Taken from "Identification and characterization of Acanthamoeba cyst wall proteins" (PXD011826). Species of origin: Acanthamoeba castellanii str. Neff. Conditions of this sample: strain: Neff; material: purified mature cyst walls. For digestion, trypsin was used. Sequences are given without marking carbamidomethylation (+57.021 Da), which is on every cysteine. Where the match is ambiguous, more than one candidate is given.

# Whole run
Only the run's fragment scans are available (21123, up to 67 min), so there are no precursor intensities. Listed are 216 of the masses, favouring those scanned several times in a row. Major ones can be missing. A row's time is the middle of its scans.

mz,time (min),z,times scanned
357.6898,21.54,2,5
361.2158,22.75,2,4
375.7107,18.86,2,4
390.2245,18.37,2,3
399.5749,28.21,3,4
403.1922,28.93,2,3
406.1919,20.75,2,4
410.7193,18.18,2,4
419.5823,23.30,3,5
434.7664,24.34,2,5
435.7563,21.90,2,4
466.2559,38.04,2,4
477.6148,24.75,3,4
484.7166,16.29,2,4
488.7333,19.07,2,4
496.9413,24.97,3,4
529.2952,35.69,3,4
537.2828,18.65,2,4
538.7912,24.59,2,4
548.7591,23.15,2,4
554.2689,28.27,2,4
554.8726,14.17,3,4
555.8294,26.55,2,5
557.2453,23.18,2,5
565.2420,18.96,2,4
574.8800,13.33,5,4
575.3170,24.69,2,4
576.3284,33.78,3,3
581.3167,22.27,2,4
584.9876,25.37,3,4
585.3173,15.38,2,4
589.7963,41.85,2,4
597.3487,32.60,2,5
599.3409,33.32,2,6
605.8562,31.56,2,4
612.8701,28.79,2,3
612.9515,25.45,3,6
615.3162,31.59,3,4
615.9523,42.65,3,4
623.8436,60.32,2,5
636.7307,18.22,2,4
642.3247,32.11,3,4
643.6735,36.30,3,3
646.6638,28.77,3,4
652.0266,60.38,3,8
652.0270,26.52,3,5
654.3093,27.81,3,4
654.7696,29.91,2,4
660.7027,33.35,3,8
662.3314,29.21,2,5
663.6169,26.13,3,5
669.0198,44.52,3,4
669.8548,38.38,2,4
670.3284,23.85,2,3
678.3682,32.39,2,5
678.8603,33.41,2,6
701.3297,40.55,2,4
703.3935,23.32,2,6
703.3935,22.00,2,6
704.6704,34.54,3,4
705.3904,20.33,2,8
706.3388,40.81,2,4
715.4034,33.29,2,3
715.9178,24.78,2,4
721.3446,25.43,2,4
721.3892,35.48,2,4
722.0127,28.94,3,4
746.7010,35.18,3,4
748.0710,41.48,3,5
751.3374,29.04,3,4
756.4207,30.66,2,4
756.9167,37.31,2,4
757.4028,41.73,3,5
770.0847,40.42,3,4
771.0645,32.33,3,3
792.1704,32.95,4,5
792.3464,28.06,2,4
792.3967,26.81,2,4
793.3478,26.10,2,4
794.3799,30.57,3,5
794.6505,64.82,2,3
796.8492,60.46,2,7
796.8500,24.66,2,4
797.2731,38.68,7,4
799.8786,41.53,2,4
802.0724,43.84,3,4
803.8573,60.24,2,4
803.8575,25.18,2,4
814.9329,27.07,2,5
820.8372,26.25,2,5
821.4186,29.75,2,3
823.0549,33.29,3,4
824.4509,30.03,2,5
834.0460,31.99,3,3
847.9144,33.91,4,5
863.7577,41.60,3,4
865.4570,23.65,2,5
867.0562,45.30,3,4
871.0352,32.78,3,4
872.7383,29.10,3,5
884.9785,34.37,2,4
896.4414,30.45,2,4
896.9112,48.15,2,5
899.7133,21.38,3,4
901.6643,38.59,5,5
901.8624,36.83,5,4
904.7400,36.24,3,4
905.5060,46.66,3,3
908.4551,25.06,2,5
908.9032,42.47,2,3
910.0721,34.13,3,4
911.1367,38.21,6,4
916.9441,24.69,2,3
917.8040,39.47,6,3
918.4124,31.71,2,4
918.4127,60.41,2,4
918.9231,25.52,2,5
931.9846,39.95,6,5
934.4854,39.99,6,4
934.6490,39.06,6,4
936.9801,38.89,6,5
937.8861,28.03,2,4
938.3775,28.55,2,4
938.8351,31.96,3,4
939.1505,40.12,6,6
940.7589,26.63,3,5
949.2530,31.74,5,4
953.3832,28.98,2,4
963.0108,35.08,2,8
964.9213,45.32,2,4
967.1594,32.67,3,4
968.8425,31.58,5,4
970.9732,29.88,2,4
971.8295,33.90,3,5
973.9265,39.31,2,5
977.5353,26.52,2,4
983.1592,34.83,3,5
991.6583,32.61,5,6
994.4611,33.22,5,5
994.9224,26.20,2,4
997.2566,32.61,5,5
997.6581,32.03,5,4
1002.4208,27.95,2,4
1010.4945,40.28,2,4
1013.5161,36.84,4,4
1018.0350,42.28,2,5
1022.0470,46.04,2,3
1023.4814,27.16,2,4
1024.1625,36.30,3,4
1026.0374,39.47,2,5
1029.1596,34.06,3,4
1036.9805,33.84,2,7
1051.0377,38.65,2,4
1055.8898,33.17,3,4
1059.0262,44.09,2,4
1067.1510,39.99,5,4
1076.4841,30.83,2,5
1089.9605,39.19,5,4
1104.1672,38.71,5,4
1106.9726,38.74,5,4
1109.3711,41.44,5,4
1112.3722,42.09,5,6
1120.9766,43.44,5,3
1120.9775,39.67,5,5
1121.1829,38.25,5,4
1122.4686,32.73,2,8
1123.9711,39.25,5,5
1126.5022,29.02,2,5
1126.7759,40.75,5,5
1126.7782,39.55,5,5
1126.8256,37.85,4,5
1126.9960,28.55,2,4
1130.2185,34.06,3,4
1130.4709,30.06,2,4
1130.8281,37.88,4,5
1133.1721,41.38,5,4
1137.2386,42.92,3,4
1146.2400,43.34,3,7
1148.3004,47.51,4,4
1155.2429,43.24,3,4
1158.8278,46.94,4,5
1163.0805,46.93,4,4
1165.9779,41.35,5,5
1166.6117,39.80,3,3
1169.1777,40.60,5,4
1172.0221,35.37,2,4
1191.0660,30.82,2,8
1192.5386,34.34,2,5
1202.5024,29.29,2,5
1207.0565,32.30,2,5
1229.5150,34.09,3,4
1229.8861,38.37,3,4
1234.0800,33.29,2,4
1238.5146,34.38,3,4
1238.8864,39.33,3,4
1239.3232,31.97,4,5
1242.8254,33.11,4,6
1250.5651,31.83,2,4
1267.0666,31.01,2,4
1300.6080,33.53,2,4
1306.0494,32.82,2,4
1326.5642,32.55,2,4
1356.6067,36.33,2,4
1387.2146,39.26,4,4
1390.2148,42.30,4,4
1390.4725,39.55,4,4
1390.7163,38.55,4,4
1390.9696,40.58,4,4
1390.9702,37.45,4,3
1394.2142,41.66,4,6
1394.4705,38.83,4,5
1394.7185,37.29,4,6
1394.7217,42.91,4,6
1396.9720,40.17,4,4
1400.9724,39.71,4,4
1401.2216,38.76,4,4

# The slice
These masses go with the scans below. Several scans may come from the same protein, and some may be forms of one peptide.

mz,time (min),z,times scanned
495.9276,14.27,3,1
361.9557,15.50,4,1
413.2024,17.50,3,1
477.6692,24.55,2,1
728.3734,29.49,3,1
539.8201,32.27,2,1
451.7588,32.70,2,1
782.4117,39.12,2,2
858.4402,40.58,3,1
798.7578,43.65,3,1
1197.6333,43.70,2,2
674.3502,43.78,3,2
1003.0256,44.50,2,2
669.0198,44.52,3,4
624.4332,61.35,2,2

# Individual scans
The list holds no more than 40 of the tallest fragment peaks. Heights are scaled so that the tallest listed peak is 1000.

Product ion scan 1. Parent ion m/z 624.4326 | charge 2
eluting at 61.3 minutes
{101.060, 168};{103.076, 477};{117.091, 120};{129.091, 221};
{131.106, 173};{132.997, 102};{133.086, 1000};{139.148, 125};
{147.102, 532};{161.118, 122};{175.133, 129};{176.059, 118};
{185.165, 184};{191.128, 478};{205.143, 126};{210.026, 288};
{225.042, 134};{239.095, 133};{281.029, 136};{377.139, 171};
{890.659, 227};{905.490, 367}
Ion assignments: no assignments
Ranking: no reliable match

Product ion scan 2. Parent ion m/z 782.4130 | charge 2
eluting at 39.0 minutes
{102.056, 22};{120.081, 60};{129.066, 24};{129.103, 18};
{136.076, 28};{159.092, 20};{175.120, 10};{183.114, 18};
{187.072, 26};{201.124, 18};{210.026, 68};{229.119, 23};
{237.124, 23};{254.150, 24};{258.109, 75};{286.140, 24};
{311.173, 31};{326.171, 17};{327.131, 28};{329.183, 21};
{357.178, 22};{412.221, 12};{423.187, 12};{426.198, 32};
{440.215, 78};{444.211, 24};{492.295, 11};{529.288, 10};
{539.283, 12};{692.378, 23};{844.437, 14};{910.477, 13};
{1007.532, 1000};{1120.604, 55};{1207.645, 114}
Ion assignments: 102.056 is immonium E | 120.081 is immonium F | 129.066 is b2 | 175.120 is y1 | 183.114 is internal SI-H2O | 187.072 is internal GE | 201.124 is internal SI | 229.119 is internal EV | 258.109 is b3 | 286.140 is internal GEV | 329.183 is a4 | 357.178 is b4 | 426.198 is b5-H2O | 444.211 is b5 | 492.295 is y4 | 539.283 is b6-H2O | 692.378 is y6 | 910.477 is y8 | 1007.532 is y9 | 1120.604 is y10 | 1207.645 is y11
Ranking:
- AGEVSIPFAAELFGR (confidence 99%)
From: Serpin (Serine proteinase inhibitor) superfamily protein (ACA1_382620, L8GV22)

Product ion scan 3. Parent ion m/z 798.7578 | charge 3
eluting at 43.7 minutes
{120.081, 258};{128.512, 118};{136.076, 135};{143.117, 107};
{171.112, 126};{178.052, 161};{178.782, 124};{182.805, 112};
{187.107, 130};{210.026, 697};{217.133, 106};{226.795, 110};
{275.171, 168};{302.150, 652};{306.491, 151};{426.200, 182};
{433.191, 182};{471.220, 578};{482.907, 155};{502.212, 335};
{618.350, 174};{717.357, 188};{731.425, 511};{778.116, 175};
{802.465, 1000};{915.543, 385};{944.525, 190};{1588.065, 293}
Ion assignments: 120.081 is immonium F | 136.076 is immonium Y | 187.107 is internal VS | 275.171 is y3 | 471.220 is b5 | 618.350 is y6 | 717.357 is b7 | 731.425 is y7 | 802.465 is y8 | 915.543 is y9
Ranking:
- ADANVFVSPYSVGTALALTLEGAK (confidence 90%)
From: Serpin (Serine proteinase inhibitor) superfamily protein (ACA1_382620, L8GV22)

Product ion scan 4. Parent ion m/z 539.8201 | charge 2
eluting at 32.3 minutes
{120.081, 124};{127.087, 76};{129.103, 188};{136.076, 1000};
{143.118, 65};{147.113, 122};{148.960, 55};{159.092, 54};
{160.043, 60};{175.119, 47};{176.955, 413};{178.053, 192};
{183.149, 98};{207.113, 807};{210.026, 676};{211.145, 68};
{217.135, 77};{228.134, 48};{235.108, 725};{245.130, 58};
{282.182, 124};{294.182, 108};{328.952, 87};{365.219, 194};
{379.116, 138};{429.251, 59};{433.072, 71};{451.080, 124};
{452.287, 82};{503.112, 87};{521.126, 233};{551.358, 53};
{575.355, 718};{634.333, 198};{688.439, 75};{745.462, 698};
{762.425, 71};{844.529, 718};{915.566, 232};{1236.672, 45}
Ion assignments: 120.081 is immonium F | 129.103 is y1-H2O | 136.076 is immonium Y | 147.113 is y1 | 183.149 is internal LP-CO | 207.113 is a2 | 211.145 is internal LP | 228.134 is internal AVG | 235.108 is b2 | 282.182 is internal PIA | 294.182 is y2 | 365.219 is y3 | 429.251 is internal PIAF | 575.355 is y5 | 688.439 is y6 | 745.462 is y7 | 844.529 is y8 | 915.566 is y9
Ranking:
- YAVGLPIAFK (confidence 99%)
From: Uncharacterized protein (ACA1_310820, L8GUF6)

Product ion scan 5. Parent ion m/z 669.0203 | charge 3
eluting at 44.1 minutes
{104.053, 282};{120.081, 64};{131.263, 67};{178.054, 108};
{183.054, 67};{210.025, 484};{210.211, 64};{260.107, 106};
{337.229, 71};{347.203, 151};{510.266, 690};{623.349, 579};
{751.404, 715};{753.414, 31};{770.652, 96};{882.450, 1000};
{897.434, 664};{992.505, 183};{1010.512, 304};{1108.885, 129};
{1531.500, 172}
Ion assignments: 104.053 is immonium M | 260.107 is internal MQ | 347.203 is y3 | 510.266 is y4 | 623.349 is y5 | 751.404 is y6 | 882.450 is y7 | 897.434 is b8 | 992.505 is b9-H2O | 1010.512 is b9
Ranking:
- TPINQLDDLIMQLYATR (confidence 90%)
From: Chorismate mutase subfamily protein (ACA1_188360, L8GTG4)

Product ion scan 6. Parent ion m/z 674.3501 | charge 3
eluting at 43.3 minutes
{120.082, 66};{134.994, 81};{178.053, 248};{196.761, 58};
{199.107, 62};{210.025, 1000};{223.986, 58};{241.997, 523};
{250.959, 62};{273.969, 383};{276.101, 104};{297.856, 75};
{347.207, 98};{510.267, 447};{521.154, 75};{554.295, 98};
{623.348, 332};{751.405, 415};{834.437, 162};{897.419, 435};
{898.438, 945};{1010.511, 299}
Relative to scan 5, the neutral mass is about 15.99 Da heavier. Recurring here: that scan's b8, b9, y3, y4, y5 and y6. Moved by the same mass: that scan's y7 to 898.438.
Ion assignments: 199.107 is b2 | 276.101 is internal M[Oxidation]Q | 347.207 is y3 | 510.267 is y4 | 554.295 is b5 | 623.348 is y5 | 751.405 is y6 | 834.437 is y7-CH4SO | 897.419 is b8 | 898.438 is y7 | 1010.511 is b9
Ranking:
- TPINQLDDLIM[Oxidation]QLYATR (confidence 99%)
From: Chorismate mutase subfamily protein (ACA1_188360, L8GTG4)

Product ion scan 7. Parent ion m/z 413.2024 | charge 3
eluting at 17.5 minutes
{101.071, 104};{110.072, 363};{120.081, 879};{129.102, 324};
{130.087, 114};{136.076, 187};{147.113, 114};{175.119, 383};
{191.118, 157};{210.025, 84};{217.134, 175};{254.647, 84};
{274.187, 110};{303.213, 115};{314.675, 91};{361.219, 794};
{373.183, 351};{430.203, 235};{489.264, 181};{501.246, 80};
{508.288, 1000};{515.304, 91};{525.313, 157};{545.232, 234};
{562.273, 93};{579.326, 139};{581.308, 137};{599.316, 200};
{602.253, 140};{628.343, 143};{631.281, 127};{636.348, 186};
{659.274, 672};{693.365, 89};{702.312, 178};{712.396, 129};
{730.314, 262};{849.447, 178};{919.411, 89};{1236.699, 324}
Ion assignments: no assignments
Ranking: none found

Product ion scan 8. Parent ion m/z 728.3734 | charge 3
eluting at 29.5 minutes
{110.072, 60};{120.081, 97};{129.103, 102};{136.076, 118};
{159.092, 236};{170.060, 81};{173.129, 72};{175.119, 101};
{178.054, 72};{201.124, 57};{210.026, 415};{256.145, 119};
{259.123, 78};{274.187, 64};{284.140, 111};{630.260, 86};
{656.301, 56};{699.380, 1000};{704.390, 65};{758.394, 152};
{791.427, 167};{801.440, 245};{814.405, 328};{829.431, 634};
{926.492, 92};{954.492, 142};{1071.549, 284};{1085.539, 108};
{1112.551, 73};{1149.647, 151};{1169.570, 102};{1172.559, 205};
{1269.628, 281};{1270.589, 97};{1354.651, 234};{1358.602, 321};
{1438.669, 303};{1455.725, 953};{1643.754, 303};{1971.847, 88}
Ion assignments: 120.081 is immonium F | 159.092 is immonium W | 173.129 is internal SI-CO | 175.119 is y1 | 201.124 is internal SI | 256.145 is internal PW-CO | 274.187 is y2 | 284.140 is internal PW | 656.301 is internal PWGSID | 699.380 is y6 | 758.394 is b7 | 801.440 is a8 | 814.405 is y7 | 829.431 is b8 | 926.492 is b9 | 1071.549 is y10 | 1112.551 is b10 | 1169.570 is b11 | 1354.651 is y12
Ranking:
- ATRPGFQAPWGSIDPAQEVR (confidence 90%)
From: 1-aminocyclopropane-1-carboxylate deaminase (ACA1_309840, L8HH90)

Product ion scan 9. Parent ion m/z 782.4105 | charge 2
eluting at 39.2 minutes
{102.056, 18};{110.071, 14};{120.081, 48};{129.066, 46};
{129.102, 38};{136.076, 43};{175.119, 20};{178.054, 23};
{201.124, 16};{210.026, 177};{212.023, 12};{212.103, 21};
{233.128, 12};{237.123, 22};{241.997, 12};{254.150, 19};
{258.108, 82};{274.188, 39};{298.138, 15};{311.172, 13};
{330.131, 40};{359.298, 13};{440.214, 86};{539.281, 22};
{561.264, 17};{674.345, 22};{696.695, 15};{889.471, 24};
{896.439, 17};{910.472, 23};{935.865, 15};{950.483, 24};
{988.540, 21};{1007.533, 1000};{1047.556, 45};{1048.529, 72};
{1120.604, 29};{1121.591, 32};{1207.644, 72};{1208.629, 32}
Same precursor as scan 2 and at about the same time. The peaks in common include that scan's b2, b3, y1, y8, y9, y10 and y11.
Ion assignments: 102.056 is immonium E | 120.081 is immonium F | 129.066 is b2 | 175.119 is y1 | 201.124 is internal SI | 258.108 is b3 | 539.281 is b6-H2O | 910.472 is y8 | 1007.533 is y9 | 1120.604 is y10 | 1207.644 is y11
Ranking:
- AGEVSIPFAAELFGR (confidence 99%)
From: Serpin (Serine proteinase inhibitor) superfamily protein (ACA1_382620, L8GV22)

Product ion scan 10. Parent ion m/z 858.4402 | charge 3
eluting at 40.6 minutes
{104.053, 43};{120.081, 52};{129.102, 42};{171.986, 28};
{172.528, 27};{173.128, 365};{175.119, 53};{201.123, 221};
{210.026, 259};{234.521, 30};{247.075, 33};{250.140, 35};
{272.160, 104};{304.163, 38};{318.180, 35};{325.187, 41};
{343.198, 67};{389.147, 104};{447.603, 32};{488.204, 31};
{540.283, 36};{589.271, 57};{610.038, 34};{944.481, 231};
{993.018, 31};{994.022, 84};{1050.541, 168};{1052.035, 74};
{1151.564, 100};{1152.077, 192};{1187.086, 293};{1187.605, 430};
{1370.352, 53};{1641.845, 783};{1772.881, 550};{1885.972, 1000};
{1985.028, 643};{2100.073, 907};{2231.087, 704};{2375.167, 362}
Ion assignments: 104.053 is immonium M | 173.128 is a2 | 175.119 is y1 | 201.123 is b2 | 247.075 is internal MD | 272.160 is b3 | 304.163 is y2 | 325.187 is b4-H2O | 343.198 is b4 | 389.147 is internal AAMD | 589.271 is b6 | 993.018 is y18²⁺ | 1050.541 is y19²⁺ | 1151.564 is y21²⁺ | 1187.086 is y22²⁺ | 1641.845 is y15 | 1772.881 is y16 | 1885.972 is y17 | 1985.028 is b20 | 2100.073 is y19 | 2231.087 is y20
Ranking:
- TVAAMDVLMPTLGELIGGSQREER (confidence 90%)
From: asparagine--tRNA ligase (ACA1_174260, L8HK43)

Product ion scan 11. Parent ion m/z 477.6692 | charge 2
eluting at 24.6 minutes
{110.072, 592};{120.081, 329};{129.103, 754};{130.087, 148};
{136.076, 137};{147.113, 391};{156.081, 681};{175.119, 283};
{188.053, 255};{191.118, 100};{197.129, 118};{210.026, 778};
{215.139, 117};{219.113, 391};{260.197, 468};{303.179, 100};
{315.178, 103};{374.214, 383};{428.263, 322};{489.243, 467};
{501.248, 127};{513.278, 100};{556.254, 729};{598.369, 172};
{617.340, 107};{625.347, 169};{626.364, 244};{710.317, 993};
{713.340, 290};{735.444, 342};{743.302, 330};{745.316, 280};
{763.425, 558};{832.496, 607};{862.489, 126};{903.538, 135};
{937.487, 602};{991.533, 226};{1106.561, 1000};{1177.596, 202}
Ion assignments: no assignments
Ranking: none found

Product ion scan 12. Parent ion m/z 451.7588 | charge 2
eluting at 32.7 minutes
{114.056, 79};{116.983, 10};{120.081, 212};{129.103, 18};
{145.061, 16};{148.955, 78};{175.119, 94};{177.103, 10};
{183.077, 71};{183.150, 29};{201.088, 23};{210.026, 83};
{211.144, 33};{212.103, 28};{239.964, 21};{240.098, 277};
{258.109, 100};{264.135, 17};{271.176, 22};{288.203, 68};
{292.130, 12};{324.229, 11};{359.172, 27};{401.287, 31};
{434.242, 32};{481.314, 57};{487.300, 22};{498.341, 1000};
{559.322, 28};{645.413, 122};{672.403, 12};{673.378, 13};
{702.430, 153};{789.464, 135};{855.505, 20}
Ion assignments: 114.056 is b1 | 120.081 is immonium F | 145.061 is internal SG | 175.119 is y1 | 183.077 is b2-H2O | 183.150 is internal PI-CO | 201.088 is b2 | 211.144 is internal PI | 240.098 is b3-H2O | 258.109 is b3 | 271.176 is y2-NH3 | 288.203 is y2 | 292.130 is internal SGF | 324.229 is internal PIL | 401.287 is y3 | 481.314 is y4-NH3 | 498.341 is y4 | 645.413 is y5 | 702.430 is y6 | 789.464 is y7
Ranking:
- [Acetyl]-ASGFPILR (confidence 99%)
From: MAPEG domain containing protein (ACA1_149310, L8HDC5)

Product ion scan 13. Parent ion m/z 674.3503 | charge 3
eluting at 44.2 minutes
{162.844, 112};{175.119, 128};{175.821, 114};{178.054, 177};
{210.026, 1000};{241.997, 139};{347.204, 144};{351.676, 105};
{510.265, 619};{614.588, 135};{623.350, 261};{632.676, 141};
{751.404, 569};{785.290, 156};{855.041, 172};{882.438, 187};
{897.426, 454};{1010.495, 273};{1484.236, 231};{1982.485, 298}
The same precursor as scan 6. The peaks in common include scan 6's b8, y3, y4, y5 and y6.
Ion assignments: 175.119 is y1 | 347.204 is y3 | 510.265 is y4 | 623.350 is y5 | 751.404 is y6 | 897.426 is b8
Ranking:
- TPINQLDDLIM[Oxidation]QLYATR (confidence 90%)
From: Chorismate mutase subfamily protein (ACA1_188360, L8GTG4)

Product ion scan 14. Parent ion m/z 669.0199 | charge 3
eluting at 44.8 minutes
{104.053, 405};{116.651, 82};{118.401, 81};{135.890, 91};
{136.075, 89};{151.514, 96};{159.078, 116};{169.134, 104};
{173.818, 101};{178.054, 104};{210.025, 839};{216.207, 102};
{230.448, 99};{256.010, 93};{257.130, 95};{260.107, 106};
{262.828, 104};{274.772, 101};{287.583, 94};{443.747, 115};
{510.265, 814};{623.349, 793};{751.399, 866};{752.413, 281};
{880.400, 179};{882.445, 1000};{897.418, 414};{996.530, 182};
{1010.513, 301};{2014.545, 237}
The same precursor as scan 5. Shared peaks include that scan's b8, b9, y4, y5, y6 and y7.
Ion assignments: 104.053 is immonium M | 136.075 is immonium Y | 260.107 is internal MQ | 510.265 is y4 | 623.349 is y5 | 751.399 is y6 | 880.400 is b8-NH3 | 882.445 is y7 | 897.418 is b8 | 1010.513 is b9
Ranking:
- TPINQLDDLIMQLYATR (confidence 90%)
From: Chorismate mutase subfamily protein (ACA1_188360, L8GTG4)

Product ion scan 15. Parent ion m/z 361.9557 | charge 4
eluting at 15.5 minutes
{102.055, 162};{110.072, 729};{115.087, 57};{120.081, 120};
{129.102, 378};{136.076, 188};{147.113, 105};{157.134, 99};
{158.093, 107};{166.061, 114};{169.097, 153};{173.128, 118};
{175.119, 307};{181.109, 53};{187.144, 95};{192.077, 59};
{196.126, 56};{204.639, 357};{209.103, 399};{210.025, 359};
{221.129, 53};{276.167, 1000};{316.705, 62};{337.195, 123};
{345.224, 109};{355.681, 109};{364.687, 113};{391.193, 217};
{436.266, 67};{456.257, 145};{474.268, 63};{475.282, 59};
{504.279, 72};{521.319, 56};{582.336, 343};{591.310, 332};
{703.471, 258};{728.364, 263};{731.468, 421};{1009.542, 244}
Ion assignments: 110.072 is immonium H | 158.093 is y1-NH3 | 169.097 is internal PA | 175.119 is y1 | 181.109 is a2 | 209.103 is b2 | 276.167 is y2 | 337.195 is b3 | 355.681 is y6-H2O²⁺ | 364.687 is y6²⁺ | 391.193 is y3 | 436.266 is b4 | 504.279 is y4 | 591.310 is y5 | 728.364 is y6 | 1009.542 is y9
Ranking:
- AHKVPAIHSIDTR (confidence 99%)
From: Carbamoylphosphate synthase, large subunit (ACA1_267180, L8H1T2)

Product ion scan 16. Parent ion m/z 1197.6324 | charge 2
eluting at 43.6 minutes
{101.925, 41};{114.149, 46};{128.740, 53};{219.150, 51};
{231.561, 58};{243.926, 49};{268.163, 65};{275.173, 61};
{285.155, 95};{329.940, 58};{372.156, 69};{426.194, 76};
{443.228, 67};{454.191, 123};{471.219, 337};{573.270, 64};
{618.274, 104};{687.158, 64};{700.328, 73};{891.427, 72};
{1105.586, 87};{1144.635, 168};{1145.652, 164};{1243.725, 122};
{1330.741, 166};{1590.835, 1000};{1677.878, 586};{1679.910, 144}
Ion assignments: 275.173 is y3 | 285.155 is internal ANV | 372.156 is b4 | 454.191 is b5-NH3 | 471.219 is b5 | 700.328 is b7-NH3 | 1144.635 is y12 | 1243.725 is y13 | 1330.741 is y14 | 1677.878 is y17
Ranking:
- ADANVFVSPYSVGTALALTLEGAK (confidence 90%)
From: Serpin (Serine proteinase inhibitor) superfamily protein (ACA1_382620, L8GV22)

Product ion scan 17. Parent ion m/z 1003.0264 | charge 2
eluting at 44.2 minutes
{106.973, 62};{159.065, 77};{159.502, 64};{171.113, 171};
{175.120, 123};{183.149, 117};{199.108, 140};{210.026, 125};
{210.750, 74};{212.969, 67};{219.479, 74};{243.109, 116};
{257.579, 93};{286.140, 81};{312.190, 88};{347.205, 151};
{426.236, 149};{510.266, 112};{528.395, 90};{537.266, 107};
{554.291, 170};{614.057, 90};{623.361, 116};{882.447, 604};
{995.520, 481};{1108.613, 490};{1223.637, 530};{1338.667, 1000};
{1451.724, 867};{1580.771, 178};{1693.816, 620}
The same neutral mass as scan 14, at another charge. Shared peaks include that scan's y4, y5 and y7.
Ion assignments: 171.113 is a2 | 175.120 is y1 | 199.108 is b2 | 243.109 is internal NQ | 312.190 is b3 | 347.205 is y3 | 426.236 is b4 | 510.266 is y4 | 537.266 is b5-NH3 | 554.291 is b5 | 623.361 is y5 | 882.447 is y7 | 995.520 is y8 | 1108.613 is y9 | 1223.637 is y10 | 1338.667 is y11
Ranking:
- TPINQLDDLIMQLYATR (confidence 99%)
From: Chorismate mutase subfamily protein (ACA1_188360, L8GTG4)

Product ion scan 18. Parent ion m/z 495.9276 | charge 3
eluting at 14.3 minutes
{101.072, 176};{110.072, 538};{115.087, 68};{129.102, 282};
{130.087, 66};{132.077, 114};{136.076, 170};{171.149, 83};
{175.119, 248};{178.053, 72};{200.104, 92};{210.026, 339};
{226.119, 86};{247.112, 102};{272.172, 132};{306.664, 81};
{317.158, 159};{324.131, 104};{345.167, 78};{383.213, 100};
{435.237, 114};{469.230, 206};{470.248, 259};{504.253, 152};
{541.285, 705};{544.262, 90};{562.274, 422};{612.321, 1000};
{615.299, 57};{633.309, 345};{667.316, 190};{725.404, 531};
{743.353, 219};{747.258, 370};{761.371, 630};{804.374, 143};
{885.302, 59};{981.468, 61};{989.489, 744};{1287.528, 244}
Ion assignments: 101.072 is immonium Q | 110.072 is immonium H | 175.119 is y1 | 200.104 is internal QA | 226.119 is internal PQ | 306.664 is y6²⁺ | 317.158 is b7²⁺ | 345.167 is b3-H2O | 383.213 is y3 | 470.248 is y4 | 541.285 is y5 | 544.262 is b6-H2O | 562.274 is b6 | 612.321 is y6 | 615.299 is b7-H2O | 633.309 is b7 | 725.404 is y7 | 743.353 is b8-H2O | 761.371 is b8
Ranking:
- HPQAGAAQLAASHAR (confidence 99%)
From: Carbamoylphosphate synthase, large subunit (ACA1_267180, L8H1T2)

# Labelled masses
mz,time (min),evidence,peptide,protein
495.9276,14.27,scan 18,HPQAGAAQLAASHAR,"Carbamoylphosphate synthase, large subunit (L8H1T2)"
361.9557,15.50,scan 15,AHKVPAIHSIDTR,"Carbamoylphosphate synthase, large subunit (L8H1T2)"
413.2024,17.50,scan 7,not assigned,-
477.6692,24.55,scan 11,not assigned,-
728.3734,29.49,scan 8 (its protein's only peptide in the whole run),ATRPGFQAPWGSIDPAQEVR,1-aminocyclopropane-1-carboxylate deaminase (L8HH90) (rests on one peptide)
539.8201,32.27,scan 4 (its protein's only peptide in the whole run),YAVGLPIAFK,Uncharacterized protein (L8GUF6) (rests on one peptide)
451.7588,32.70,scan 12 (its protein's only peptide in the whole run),[Acetyl]-ASGFPILR,MAPEG domain containing protein (L8HDC5) (rests on one peptide)
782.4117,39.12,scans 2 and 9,AGEVSIPFAAELFGR,Serpin (Serine proteinase inhibitor) superfamily protein (L8GV22)
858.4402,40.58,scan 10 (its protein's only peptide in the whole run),TVAAMDVLMPTLGELIGGSQREER,asparagine--tRNA ligase (L8HK43) (rests on one peptide)
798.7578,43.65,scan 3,ADANVFVSPYSVGTALALTLEGAK,Serpin (Serine proteinase inhibitor) superfamily protein (L8GV22)
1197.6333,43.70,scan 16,ADANVFVSPYSVGTALALTLEGAK,Serpin (Serine proteinase inhibitor) superfamily protein (L8GV22)
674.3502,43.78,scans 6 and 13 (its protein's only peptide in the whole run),TPINQLDDLIM[Oxidation]QLYATR,Chorismate mutase subfamily protein (L8GTG4) (rests on one peptide)
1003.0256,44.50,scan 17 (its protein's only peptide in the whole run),TPINQLDDLIMQLYATR,Chorismate mutase subfamily protein (L8GTG4) (rests on one peptide)
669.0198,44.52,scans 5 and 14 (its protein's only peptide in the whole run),TPINQLDDLIMQLYATR,Chorismate mutase subfamily protein (L8GTG4) (rests on one peptide)
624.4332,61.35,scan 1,not assigned,-

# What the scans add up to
- Scans 2, 3, 9 and 16: 2 peptides of Serpin (Serine proteinase inhibitor) superfamily protein (ACA1_382620, L8GV22). These scans cover residues 13-27 and 34-57 of its 363 residues.
- Scans 15 and 18: 2 peptides of Carbamoylphosphate synthase, large subunit (ACA1_267180, L8H1T2). These scans cover residues 121-133 and 2061-2075 of its 2265 residues.